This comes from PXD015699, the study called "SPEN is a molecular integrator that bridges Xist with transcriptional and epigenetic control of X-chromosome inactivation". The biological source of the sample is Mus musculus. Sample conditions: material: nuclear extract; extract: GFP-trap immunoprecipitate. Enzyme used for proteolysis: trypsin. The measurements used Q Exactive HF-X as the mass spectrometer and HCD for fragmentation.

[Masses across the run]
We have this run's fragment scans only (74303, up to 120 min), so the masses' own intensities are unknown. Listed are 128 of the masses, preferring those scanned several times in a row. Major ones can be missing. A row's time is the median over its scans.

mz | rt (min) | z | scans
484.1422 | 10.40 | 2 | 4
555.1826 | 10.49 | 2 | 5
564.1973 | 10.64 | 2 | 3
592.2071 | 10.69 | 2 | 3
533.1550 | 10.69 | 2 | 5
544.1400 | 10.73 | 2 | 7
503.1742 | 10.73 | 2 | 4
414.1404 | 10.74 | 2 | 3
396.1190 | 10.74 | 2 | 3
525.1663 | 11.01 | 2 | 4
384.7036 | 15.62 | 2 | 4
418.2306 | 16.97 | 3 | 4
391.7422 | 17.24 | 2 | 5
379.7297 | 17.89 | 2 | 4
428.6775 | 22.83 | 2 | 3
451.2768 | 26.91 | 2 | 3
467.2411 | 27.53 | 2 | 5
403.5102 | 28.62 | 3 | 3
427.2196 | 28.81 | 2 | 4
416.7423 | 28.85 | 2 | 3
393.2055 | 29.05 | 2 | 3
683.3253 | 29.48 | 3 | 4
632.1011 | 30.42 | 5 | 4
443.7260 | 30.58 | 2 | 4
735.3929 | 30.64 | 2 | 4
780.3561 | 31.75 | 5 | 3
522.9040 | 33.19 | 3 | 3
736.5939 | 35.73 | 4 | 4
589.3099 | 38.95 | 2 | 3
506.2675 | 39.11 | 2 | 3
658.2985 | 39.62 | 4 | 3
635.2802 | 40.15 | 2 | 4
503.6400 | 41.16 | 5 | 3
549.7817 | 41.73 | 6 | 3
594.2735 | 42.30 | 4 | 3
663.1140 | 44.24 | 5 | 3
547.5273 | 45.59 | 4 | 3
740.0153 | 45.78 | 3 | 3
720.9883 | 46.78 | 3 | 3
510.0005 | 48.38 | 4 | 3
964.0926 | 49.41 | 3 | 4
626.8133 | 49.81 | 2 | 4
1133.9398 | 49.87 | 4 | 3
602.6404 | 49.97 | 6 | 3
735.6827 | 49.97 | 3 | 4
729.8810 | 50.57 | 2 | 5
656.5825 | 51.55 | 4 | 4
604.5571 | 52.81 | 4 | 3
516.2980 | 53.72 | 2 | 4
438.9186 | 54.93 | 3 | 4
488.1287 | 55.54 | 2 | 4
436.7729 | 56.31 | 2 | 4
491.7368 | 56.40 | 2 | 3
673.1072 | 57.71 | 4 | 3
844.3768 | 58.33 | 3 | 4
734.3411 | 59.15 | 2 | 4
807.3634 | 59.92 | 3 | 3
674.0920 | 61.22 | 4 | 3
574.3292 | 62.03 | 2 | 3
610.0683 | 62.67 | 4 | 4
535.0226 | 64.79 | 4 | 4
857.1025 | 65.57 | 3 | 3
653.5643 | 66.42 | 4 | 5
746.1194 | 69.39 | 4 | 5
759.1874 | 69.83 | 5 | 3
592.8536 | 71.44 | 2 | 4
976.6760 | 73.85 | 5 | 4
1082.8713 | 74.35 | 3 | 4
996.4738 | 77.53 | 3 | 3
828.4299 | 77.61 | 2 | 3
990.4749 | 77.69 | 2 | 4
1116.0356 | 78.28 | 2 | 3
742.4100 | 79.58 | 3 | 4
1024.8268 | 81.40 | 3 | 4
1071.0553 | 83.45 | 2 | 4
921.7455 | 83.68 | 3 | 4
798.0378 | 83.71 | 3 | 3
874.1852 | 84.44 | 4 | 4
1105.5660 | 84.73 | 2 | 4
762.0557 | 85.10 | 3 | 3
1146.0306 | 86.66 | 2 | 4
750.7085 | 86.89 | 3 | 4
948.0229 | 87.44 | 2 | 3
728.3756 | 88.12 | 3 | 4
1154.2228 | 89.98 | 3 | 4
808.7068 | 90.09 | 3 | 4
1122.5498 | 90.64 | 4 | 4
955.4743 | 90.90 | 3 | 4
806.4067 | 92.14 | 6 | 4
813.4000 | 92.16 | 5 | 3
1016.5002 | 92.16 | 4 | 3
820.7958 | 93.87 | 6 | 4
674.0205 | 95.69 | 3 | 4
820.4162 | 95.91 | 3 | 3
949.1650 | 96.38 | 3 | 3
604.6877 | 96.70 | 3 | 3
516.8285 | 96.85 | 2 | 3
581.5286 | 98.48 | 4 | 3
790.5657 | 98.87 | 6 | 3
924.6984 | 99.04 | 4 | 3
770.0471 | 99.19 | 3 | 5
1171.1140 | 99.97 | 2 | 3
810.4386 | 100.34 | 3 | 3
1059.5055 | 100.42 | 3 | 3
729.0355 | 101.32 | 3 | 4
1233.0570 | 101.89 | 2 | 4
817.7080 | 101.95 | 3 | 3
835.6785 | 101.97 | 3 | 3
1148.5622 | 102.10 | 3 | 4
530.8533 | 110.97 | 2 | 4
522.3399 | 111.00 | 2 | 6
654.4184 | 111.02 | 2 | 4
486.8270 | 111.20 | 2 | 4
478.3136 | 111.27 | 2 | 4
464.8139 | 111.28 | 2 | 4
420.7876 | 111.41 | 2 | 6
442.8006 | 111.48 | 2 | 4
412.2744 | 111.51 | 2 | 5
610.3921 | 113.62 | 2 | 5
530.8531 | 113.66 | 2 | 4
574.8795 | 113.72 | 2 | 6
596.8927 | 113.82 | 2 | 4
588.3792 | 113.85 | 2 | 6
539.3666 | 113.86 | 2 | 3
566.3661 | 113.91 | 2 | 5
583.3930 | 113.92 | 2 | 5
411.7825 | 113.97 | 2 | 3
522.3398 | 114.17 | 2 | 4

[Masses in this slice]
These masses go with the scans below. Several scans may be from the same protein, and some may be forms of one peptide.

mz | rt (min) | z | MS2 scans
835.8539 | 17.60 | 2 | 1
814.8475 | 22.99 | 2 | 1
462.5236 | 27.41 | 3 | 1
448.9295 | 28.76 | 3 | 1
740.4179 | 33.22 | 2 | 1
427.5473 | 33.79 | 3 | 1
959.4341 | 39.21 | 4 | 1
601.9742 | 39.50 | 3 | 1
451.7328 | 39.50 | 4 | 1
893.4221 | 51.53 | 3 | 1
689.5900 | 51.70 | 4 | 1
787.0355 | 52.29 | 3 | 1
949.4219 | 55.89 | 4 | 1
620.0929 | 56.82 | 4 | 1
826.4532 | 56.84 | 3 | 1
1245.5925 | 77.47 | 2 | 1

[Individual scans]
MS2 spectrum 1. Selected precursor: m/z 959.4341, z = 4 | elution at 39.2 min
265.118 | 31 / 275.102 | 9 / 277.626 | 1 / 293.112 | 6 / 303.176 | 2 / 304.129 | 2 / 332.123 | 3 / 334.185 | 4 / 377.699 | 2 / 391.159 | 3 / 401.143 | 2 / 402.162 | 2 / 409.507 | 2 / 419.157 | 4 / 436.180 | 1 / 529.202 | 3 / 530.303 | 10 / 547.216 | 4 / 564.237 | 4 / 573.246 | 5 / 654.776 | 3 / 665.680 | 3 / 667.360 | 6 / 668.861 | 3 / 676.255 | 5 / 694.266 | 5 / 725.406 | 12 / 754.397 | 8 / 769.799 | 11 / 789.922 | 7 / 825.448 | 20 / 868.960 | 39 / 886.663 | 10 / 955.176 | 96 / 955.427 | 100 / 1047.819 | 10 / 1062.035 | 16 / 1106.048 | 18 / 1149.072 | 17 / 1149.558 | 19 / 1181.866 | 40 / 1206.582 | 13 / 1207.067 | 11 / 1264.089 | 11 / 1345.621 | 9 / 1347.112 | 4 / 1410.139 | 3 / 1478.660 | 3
Identified fragments: y5 (530.303); y6 +H (667.360); y6^2 (334.185); y7 +S (754.397); y7^2 (377.699); y12^2 (668.861); y13^2 +I (725.406); y14^2 +E (789.922); y15^2 +A (825.448); y16^2 +S (868.960); y19^2 +EEQ (1062.035); y21^2 +SS (1149.072); y22^2 +D (1206.582); y23^2 +D (1264.089); y24^2 +Y (1345.621); y25^2 +E (1410.139); y26^2 +H (1478.660); y28^3 +GK (1047.819); b2 +EY (293.112); b6 (694.266); b10^2 (573.246); b11^2 +Y (654.776); b13^2 +DD (769.799); b2-H2O (275.102); b3-H2O (332.123); b4-H2O (419.157); b5-H2O (547.216); b6-H2O (676.255); b10-H2O^2 (564.237); a2 (265.118); p-NH3^4 (955.176); int GSQE (402.162); int YGSQ (436.180); p-NH3^4 isotope (955.427)
Matches: {"EYGSQEGKHEYDDSSEEQSAEIRGQLQSHGVQAR": "99%"}

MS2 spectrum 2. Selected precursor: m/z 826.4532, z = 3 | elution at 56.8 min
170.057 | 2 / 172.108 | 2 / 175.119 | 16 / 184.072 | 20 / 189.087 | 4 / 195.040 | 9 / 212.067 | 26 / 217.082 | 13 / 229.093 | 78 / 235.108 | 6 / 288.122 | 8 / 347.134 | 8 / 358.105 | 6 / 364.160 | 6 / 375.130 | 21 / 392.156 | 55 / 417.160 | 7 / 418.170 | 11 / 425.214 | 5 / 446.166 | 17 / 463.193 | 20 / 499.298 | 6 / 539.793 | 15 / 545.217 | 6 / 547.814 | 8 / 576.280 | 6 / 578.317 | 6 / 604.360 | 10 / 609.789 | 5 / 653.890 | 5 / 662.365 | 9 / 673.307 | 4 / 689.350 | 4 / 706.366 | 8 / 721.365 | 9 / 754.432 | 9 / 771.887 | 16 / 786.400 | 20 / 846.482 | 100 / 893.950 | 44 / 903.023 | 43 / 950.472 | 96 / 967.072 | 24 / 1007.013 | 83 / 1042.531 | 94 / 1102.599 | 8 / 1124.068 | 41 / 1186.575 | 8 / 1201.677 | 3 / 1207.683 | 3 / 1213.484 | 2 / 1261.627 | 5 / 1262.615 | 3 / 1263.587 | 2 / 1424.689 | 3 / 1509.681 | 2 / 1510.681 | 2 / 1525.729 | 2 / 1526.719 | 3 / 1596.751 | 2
Identified fragments: y1 +R (175.119); y5 (499.298); y16^2 (846.482); y17^2 +L (903.023); y18^2 +K (967.072); y21^3 +AEQ (754.432); b2 +SE (217.082); b3 +A (288.122); b4 +E (417.160); b5 +Q (545.217); b6 +K (673.307); b7 +L (786.400); a2 (189.087)
Matches: {"SEAEQKLPLGTRLDQQALPLGGR": "90%"}
Probably mixed in: NNYALNTAATYAEPYRPVQYR (3+), giving b2 (229.093); b3 (392.156); b4 (463.193); b5 (576.280); y5 (662.365)

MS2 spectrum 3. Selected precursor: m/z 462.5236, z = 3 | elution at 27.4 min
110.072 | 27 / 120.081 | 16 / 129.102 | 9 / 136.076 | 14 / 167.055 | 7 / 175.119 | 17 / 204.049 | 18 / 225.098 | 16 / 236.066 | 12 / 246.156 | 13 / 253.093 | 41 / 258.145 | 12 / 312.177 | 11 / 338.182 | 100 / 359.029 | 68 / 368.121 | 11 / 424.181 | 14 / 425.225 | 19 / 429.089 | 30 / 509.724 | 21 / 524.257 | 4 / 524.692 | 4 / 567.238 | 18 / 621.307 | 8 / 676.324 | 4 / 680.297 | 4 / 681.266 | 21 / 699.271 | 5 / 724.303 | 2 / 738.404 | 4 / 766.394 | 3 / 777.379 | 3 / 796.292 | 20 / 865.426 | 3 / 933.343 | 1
Identified fragments: y1 +R (175.119); y2 +Y (338.182); y5 +DMD (699.271); y7^2 +YR (509.724); y8^2 +D (567.238); y9^3 +H (424.181); b2 +DH (253.093); b3 +D (368.121); b7 (933.343); b8^2 +D (524.692); y5-H2O (681.266); a2 (225.098); imm. H (110.072); imm. Y (136.076)
Matches: {"DHDYRDMDYR": "99%"}

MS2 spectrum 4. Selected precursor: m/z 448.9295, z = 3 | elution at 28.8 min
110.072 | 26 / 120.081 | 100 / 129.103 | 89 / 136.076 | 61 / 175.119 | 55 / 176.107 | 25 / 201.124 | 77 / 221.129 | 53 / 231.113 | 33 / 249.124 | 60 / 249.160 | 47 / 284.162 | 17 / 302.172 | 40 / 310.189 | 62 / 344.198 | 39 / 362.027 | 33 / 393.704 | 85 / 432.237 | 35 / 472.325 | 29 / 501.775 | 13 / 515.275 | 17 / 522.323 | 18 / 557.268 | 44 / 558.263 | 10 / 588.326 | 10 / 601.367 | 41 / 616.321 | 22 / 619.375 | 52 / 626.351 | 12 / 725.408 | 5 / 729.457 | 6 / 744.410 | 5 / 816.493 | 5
Identified fragments: y1 +R (175.119); y4 +ALI (472.325); y5 +E (601.367); y6 +K (729.457); y7 +S (816.493); b3 +RQF (432.237); b5 +PS (616.321); b6 +K (744.410); a5 (588.326); int PSKEAL (626.351); imm. F (120.081)
Matches: {"RQFPSKEALIR": "99%"}

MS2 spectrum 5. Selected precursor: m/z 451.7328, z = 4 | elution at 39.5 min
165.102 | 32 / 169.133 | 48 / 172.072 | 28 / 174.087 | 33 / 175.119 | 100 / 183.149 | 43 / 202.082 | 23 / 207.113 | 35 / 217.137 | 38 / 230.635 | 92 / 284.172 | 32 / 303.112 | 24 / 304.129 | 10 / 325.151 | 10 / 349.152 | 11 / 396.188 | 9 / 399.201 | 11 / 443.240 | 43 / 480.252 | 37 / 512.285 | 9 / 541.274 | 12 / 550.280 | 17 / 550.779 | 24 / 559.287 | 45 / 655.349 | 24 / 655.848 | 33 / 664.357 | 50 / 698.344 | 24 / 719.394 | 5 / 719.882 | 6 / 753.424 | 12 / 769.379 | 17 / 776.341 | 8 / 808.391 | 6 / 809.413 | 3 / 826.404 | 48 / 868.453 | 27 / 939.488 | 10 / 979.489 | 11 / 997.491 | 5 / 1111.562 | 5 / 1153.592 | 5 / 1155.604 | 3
Identified fragments: y1 +R (175.119); y3^2 +ER (230.635); y7^2 (480.252); y9^2 +SA (559.287); y11^2 +PI (664.357); y11^3 (443.240); b2 +NS (202.082); b3 +F (349.152); y9-H2O^2 (550.280); y9-NH3^2 (550.779); y11-H2O^2 (655.349); y11-NH3^2 (655.848); y12-NH3^2 (719.882); a2 (174.087)
Matches: {"NSFQPISALRDDERR": "99%"}
Probably mixed in: IMGNLGAADIDHK (3+), giving y2 (284.172); y3 (399.201); y4 (512.285); y6 (698.344); y7 (769.379); y8 (826.404); y9 (939.488)

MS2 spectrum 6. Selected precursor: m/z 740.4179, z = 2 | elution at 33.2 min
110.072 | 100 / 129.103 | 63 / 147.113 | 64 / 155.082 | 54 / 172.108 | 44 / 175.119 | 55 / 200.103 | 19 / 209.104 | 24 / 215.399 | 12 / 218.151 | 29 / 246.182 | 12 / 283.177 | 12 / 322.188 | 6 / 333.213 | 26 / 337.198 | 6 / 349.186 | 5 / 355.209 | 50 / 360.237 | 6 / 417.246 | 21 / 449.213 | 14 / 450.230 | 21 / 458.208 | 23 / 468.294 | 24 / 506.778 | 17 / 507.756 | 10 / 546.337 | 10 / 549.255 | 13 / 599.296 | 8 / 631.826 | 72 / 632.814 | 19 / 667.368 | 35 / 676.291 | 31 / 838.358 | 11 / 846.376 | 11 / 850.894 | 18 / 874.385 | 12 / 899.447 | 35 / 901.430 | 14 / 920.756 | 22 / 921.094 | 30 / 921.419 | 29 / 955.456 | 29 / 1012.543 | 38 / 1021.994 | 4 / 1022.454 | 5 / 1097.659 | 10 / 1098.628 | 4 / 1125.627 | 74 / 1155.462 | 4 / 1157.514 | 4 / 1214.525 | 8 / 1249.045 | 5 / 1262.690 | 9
Identified fragments: y1 +K (147.113); y2 +A (218.151); y3 +H (355.209); y4 +L (468.294); b8^2 (450.230); b9 +I (1012.543); b9^2 (506.778); b10 +L (1125.627); b11 +H (1262.690); b12^2 +A (667.368); y1-H2O (129.103); y3-H2O (337.198); int HA (209.104); int LHA (322.188); imm. H (110.072)
Matches: {"ERGDQTVLILHAK": "98%"}

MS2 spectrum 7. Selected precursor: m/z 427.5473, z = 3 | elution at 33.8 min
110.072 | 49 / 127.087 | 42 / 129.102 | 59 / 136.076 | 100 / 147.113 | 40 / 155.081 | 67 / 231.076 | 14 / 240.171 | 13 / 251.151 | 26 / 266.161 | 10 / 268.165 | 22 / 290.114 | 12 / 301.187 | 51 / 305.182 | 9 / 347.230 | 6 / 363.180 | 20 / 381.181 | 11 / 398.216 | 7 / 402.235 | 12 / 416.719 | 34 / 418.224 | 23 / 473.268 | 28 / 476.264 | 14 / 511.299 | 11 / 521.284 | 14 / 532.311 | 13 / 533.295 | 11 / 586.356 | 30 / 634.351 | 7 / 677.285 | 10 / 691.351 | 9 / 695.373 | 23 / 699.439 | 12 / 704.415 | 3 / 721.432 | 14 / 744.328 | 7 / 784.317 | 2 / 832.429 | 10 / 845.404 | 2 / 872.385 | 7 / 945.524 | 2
Identified fragments: y1 +K (147.113); y3 +TV (347.230); y5 +GQ (532.311); y6 +Y (695.373); y7 +H (832.429); y7^2 (416.719); y8 +I (945.524); y8^2 (473.268); y1-H2O (129.102); imm. H (110.072); imm. Y (136.076)
Matches: {"DGYIHYGQTVK": "99%"}
Probably mixed in: GPILATPGK (2+), giving b2 (155.081); b3 (268.165); y3 (301.187); y4 (402.235); y6 (586.356); y7 (699.439)

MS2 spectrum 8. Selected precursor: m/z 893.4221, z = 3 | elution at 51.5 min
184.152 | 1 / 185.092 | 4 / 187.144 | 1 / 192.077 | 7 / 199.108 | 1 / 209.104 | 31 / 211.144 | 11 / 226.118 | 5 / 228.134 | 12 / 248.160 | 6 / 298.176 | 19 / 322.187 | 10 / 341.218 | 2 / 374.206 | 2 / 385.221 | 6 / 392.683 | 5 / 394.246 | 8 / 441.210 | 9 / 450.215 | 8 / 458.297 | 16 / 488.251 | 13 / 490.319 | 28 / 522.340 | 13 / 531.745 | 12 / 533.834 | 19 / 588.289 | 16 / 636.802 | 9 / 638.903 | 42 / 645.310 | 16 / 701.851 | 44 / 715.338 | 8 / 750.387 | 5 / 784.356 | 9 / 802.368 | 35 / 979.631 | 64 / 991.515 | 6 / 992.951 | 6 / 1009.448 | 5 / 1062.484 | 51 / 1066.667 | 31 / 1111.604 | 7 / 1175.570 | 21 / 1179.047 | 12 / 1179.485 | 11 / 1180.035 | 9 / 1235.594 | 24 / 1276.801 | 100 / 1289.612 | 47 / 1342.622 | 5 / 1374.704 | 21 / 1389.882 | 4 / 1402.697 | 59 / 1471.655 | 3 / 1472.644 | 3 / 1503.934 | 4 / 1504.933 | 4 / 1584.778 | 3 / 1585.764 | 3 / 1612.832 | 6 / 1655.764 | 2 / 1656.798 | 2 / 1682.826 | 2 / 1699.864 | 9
Identified fragments: y10 (1342.622); y11 +E (1471.655); y12 +L (1584.778); y13 +A (1655.764); y19^2 (1179.047); y20^2 +L (1235.594); b2 +AH (209.104); b3 +L (322.187); y12-NH3^2 (784.356); y17-NH3^2 (1062.484)
Matches: {"AHLSENELEALEKNDMEQMKYR": "90%"}
Probably mixed in: RLDSENSPYLNLPISPPAKKPLTK (3+), giving y2 (248.160); b3 (385.221); y4 (458.297); b6 (715.338); b7 (802.368); y9 (979.631); y10 (1066.667); b10 (1175.570); y12 (1276.801); b11 (1289.612); y13 (1389.882); b12 (1402.697); y14 (1503.934); b14 (1612.832); b15 (1699.864)

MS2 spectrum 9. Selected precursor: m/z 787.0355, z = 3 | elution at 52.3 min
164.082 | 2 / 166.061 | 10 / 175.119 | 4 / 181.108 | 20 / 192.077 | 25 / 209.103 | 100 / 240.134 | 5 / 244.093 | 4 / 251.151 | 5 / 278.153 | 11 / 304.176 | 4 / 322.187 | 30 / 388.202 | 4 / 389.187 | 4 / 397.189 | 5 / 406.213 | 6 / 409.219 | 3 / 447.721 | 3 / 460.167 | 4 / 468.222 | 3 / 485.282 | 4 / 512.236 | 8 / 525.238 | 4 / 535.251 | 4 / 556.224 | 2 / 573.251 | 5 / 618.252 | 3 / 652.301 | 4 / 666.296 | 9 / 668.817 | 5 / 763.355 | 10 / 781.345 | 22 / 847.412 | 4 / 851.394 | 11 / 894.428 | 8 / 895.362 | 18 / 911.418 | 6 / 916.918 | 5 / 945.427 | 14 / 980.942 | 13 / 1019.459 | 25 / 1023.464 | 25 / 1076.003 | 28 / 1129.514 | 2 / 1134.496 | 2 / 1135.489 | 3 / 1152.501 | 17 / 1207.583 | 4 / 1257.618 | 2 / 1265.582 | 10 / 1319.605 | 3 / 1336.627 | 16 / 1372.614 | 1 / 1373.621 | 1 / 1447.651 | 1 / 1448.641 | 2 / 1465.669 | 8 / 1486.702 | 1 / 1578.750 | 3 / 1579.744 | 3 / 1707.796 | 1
Against scan 8, this peptide measures about 319.16 Da lighter. Shared peaks include that scan's b2 and b3. Shifted by that mass, divided by the ion's charge: scan 8's y11 to 1152.501 (y9 here), y19^2 to 1019.459 (y17^2 here), y20^2 to 1076.003 (y18^2 here).
Identified fragments: y2 +MK (278.153); y3 +Q (406.213); y4 +E (535.251); y5 +M (666.296); y7 +ND (895.362); y9 +EK (1152.501); y10 +L (1265.582); y12 +EA (1465.669); y14 +EL (1707.796); y15^2 +N (911.418); y17^2 +SE (1019.459); y18^2 +L (1076.003); y19^3 +H (763.355); b2 +AH (209.103); b3 +L (322.187); b4 +S (409.219); b6 +EN (652.301); b7 +E (781.345); b8 +L (894.428); b8^2 (447.721); b9 +E (1023.464); b9^2 (512.236); b11 +AL (1207.583); b12 +E (1336.627); b12^2 (668.817); b14 +KN (1578.750); b15^2 +D (847.412); y3-H2O (388.202); y3-NH3 (389.187); y9-H2O (1134.496); y9-NH3 (1135.489); y12-H2O (1447.651); y12-NH3 (1448.641); b3-H2O (304.176); b12-NH3 (1319.605); a2 (181.108); int EN (244.093); int HL (251.151); int SENE (460.167); b14 isotope (1579.744)
Matches: {"AHLSENELEALEKNDMEQMK": "99%"}

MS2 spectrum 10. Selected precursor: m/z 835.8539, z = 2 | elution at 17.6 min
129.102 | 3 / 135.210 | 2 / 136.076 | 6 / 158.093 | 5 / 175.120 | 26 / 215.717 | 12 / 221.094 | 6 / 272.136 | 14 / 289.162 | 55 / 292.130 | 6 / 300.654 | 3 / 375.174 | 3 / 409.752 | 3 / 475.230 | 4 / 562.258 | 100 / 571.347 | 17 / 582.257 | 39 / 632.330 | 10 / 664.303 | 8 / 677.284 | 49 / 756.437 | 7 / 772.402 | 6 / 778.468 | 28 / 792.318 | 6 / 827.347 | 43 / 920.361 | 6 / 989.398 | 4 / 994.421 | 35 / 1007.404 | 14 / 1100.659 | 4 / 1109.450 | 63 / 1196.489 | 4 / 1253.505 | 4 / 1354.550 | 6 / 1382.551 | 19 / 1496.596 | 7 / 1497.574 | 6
Identified fragments: y1 +R (175.120); y2 +N (289.162); y4 +GE (475.230); y5 +S (562.258); y6 +D (677.284); y7 +D (792.318); y8 +Q (920.361); y9 +S (1007.404); y10^2 +R (582.257); b2 +YG (221.094); b3 +A (292.130); b6 +TDR (664.303); b9 +SQD (994.421); b10 +D (1109.450); b11 +S (1196.489); b12 +G (1253.505); b13 +E (1382.551); b14 +N (1496.596); y1-NH3 (158.093); y2-NH3 (272.136); y9-H2O (989.398); a13 (1354.550); p-NH3^2 (827.347); imm. Y (136.076)
Matches: {"YGATDRSQDDSGENR": "99%"}

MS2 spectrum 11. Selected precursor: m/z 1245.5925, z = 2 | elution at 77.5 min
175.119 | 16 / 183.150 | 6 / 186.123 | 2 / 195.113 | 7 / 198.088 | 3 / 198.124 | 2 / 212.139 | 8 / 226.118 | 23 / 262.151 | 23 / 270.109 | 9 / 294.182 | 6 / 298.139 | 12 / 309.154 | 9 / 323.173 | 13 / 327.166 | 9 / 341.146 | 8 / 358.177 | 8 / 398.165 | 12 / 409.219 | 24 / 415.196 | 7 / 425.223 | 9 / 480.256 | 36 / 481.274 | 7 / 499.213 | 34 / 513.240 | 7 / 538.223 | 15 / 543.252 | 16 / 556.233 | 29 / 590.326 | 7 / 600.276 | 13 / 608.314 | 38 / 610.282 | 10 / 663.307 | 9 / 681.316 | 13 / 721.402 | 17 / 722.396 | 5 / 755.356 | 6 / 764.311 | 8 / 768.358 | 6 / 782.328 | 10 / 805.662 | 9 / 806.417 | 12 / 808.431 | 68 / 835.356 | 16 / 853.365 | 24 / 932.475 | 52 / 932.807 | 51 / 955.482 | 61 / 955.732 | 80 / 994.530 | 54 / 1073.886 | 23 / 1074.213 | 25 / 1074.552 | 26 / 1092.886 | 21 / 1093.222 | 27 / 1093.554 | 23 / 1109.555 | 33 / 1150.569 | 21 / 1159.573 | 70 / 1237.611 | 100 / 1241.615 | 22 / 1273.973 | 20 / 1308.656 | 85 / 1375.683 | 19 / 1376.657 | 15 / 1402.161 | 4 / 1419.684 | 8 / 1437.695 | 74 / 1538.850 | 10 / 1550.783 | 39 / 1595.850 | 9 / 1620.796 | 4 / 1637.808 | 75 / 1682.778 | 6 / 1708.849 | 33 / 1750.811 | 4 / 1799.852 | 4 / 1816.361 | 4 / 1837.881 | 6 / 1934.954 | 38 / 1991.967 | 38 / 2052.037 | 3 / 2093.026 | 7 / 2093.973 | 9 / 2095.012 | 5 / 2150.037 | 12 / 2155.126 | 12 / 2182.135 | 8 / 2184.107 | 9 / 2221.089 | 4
Identified fragments: y1 +R (175.119); y2 +S (262.151); y3 +F (409.219); y4 +A (480.256); y5 +Q (608.314); y6 +L (721.402); y7 +S (808.431); y9 +SV (994.530); y10 +D (1109.555); y12 +GA (1237.611); y13 +A (1308.656); y14 +E (1437.695); y15 +L (1550.783); y16 +S (1637.808); y17 +A (1708.849); y18 +E (1837.881); y19 +P (1934.954); y20 +G (1991.967); y21 +T (2093.026); y22 +G (2150.037); y23 +A (2221.089); y24^2 +P (1159.573); b3 +GDP (270.109); b4 +A (341.146); b5 +G (398.165); b6 +T (499.213); b7 +G (556.233); b9 +PE (782.328); b10 +A (853.365); y14-H2O (1419.684); y16-NH3 (1620.796); y24-H2O^2 (1150.569); b7-H2O (538.223); b9-H2O (764.311); b10-H2O (835.356); int PAG (226.118); int PEA (298.139); int PAGT (327.166)
Matches: {"GDPAGTGPEASLEAGADSVSLQAFSR": "99%"}

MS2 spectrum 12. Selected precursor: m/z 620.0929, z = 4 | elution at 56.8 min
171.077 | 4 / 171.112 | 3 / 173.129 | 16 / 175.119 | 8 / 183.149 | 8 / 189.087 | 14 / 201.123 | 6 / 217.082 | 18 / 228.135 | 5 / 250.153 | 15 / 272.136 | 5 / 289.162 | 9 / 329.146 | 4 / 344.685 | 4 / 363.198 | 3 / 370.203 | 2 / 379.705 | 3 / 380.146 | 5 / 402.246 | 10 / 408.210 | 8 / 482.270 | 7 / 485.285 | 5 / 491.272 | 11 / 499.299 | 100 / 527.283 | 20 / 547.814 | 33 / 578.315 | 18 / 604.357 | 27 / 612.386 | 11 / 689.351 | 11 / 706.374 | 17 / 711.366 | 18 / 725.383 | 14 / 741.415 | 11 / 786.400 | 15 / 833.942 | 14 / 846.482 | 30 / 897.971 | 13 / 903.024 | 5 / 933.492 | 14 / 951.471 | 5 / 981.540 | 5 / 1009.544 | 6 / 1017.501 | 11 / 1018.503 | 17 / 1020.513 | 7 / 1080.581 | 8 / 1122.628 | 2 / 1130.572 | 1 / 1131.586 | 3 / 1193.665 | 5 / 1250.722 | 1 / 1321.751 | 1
The same neutral mass as scan 2, at another charge and at about the same time. Shared peaks include that scan's b2, b7, y1, y5, y16^2 and y17^2.
Identified fragments: y1 +R (175.119); y3 +GG (289.162); y4 +L (402.246); y5 +P (499.299); y5^2 (250.153); y6 +L (612.386); y14^2 (741.415); y16^2 +PL (846.482); y17^2 +L (903.024); b2 +SE (217.082); b7 (786.400); b10^2 +PLG (527.283); b15^2 (833.942); b16^2 +Q (897.971); b17^2 +A (933.492); y3-NH3 (272.136); y5-NH3 (482.270); y21-NH3^2 (1122.628); a2 (189.087); int LG (171.112); int LGG (228.135); int AEQ (329.146)
Matches: {"SEAEQKLPLGTRLDQQALPLGGR": "99%"}

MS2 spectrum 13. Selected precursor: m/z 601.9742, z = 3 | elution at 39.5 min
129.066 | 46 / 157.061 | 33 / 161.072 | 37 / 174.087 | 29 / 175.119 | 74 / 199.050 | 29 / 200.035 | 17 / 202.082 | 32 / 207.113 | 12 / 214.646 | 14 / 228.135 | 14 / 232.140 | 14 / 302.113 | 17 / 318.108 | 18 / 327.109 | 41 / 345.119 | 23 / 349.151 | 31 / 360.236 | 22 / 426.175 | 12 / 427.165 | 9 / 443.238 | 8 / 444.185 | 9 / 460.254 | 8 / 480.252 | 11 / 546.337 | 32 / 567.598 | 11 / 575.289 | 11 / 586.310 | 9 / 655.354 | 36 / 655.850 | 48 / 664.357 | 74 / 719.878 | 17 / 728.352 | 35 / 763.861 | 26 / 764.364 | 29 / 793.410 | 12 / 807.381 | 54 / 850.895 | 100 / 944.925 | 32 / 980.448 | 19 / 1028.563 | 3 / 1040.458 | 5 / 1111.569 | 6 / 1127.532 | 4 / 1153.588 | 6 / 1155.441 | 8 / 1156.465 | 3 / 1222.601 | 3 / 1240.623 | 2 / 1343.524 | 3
Same neutral mass as scan 5, at another charge and at about the same time. The peaks in common include that scan's b2, b3, y1, y7^2 and y11^2.
Identified fragments: y1 +R (175.119); y4 +DER (575.289); y7^2 +LRD (480.252); y11^2 (664.357); b2 +NS (202.082); b3 +F (349.151); y3-NH3 (443.238); y11-H2O^2 (655.354); y11-NH3^2 (655.850); y12-NH3^2 (719.878); y13-NH3^2 (793.410); b13-H2O^2 (728.352); a2 (174.087)
Matches: {"NSFQPISALRDDERR": "99%"}

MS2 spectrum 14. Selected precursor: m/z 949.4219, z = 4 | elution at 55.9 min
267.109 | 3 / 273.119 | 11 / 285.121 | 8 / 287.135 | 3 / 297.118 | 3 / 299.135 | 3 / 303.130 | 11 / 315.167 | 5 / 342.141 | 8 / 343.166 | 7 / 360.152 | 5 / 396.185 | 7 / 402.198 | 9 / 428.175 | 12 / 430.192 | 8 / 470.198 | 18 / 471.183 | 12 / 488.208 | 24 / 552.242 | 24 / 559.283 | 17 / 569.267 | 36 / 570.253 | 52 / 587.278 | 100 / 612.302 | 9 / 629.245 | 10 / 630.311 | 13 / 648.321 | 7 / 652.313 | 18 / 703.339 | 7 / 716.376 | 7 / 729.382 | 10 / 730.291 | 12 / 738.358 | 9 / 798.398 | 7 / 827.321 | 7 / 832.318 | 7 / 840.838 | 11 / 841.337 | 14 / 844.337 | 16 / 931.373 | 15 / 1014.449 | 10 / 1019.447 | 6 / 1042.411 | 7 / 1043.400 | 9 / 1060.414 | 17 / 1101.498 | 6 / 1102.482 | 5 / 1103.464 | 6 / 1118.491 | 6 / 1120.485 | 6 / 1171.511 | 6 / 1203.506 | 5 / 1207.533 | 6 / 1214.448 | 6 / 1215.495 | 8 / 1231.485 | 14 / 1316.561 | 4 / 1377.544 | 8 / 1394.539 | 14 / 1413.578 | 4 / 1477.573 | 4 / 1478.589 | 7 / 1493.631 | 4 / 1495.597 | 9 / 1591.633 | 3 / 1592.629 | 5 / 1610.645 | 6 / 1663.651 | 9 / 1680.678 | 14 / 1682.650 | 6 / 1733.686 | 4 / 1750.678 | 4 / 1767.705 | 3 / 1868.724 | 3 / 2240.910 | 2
Identified fragments: b3 +ANS (273.119); b4 +S (360.152); b5 +Q (488.208); b6 +V (587.278); b10 (1014.449); b11 +S (1101.498); b13 +NT (1316.561); b4-H2O (342.141); b5-H2O (470.198); b5-NH3 (471.183); b6-H2O (569.267); b6-NH3 (570.253); b14-NH3 (1413.578); a6 (559.283); int SSQ-H2O (285.121); int TNA (287.135); int PSN (299.135); int SSQ (303.130); int SQV (315.167); int SSQV (402.198); int PSNE (428.175)
Matches: {"ANSSQVPSNESNTNSEGNYTNASTNSTSVTSSTATVVS": "60%"}

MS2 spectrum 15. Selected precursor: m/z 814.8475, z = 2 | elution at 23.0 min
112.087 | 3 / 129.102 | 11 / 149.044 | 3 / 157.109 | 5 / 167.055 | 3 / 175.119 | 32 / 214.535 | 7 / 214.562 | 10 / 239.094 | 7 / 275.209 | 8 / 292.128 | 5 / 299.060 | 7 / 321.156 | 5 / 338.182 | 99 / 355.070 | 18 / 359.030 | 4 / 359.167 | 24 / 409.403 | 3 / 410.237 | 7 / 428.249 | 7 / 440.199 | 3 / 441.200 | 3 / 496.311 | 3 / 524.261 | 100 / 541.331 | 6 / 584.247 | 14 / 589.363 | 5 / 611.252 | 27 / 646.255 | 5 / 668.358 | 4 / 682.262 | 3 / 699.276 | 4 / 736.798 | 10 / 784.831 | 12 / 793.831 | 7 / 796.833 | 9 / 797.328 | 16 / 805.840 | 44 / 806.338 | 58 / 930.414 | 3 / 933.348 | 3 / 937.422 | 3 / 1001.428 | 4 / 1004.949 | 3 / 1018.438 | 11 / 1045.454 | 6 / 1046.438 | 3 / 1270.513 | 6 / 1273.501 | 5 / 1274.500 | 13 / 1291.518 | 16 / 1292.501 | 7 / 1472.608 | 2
Compared with scan 3, the neutral mass is about 243.13 Da heavier. Recurring here: scan 3's y1, y2 and y5. Moved by the same mass, divided by the ion's charge: that scan's b3 to 611.252 (b5 here), b8^2 to 646.255 (b10^2 here).
Identified fragments: y1 +R (175.119); y2 +Y (338.182); y4 +MD (584.247); y5 +D (699.276); y7 +YR (1018.438); y9 +HD (1270.513); b3 +SRD (359.167); b5 +HD (611.252); b7 +YR (930.414); b8 +D (1045.454); b10 +MD (1291.518); b10^2 (646.255); y1-H2O (157.109); y2-NH3 (321.156); y7-NH3 (1001.428); b10-H2O (1273.501); b10-NH3 (1274.500); p-H2O^2 (805.840); p-NH3^2 (806.338); imm. R-NH3 (112.087)
Matches: {"SRDHDYRDMDYR": "98%"}

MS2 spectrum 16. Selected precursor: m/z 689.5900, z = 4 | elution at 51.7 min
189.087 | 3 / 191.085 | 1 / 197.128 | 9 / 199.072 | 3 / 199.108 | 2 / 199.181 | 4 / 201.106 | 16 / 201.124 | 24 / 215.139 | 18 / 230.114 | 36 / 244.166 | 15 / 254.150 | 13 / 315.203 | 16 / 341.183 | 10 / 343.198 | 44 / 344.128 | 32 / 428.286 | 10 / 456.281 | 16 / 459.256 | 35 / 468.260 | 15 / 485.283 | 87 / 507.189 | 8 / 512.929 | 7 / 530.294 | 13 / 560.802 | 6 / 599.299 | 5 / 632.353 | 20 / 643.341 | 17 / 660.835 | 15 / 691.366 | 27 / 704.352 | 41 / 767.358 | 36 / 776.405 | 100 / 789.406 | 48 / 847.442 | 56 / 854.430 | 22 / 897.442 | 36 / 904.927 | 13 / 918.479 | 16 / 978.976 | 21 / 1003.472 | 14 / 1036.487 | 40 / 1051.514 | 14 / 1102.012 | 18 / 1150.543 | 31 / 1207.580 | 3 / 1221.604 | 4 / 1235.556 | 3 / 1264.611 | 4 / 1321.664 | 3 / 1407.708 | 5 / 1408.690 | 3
Identified fragments: y5 (459.256); y6 +A (530.294); y11^2 (560.802); y13^2 +AE (660.835); y14 +S (1407.708); y14^2 (704.352); y16^2 +GL (789.406); y18^2 +SE (897.442); y19^2 +Y (978.976); y20^2 +D (1036.487); y21^2 +M (1102.012); y22^2 +P (1150.543); y22^3 (767.358); b2 +IT (215.139); b4 +GA (343.198); b5 +L (456.281); b12 (1235.556); b2-H2O (197.128); b3-H2O (254.150); a3 (244.166); a4 (315.203); a5 (428.286); int LS (201.124); int TGA (230.114); int PMD (344.128); int PMDY (507.189)
Matches: {"ITGALPMDYSEGLSAEERPAHAPSAGK": "99%"}

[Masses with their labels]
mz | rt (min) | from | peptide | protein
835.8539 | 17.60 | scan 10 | YGATDRSQDDSGENR | Rbm10
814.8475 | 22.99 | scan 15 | SRDHDYRDMDYR | Rbm10
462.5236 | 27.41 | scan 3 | DHDYRDMDYR | Rbm10
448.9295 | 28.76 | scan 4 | RQFPSKEALIR | Rbm10
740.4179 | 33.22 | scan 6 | ERGDQTVLILHAK | Rbpj
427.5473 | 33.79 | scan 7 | DGYIHYGQTVK | Rbpj
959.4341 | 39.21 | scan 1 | EYGSQEGKHEYDDSSEEQSAEIRGQLQSHGVQAR | a variant or close relative of Rbm10
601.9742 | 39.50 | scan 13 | NSFQPISALRDDERR | Rbm10
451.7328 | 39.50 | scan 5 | NSFQPISALRDDERR | Rbm10
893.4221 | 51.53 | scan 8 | AHLSENELEALEKNDMEQMKYR | Rbm10
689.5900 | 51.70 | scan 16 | ITGALPMDYSEGLSAEERPAHAPSAGK | Rbpj
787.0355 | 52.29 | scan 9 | AHLSENELEALEKNDMEQMK | Rbm10
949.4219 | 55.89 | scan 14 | ANSSQVPSNESNTNSEGNYTNASTNSTSVTSSTATVVS (uncertain) | Rbpj, if the peptide is right
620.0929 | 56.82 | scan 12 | SEAEQKLPLGTRLDQQALPLGGR | Rbm10
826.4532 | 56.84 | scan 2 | SEAEQKLPLGTRLDQQALPLGGR | Rbm10
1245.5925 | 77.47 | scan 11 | GDPAGTGPEASLEAGADSVSLQAFSR | Rbm10

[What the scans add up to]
- Scans 1, 2, 3, 4, 5, 8, 9, 10, 11, 12, 13 and 15: 10 peptides of RNA-binding protein 10 (Rbm10, Q99KG3) or of its close relatives.
- Scans 6, 7 and 16: 3 peptides of Recombining binding protein suppressor of hairless (Rbpj, P31266). These scans cover residues 21-47, 68-80 and 265-275 of its 526 residues. Scan 14 may belong here too.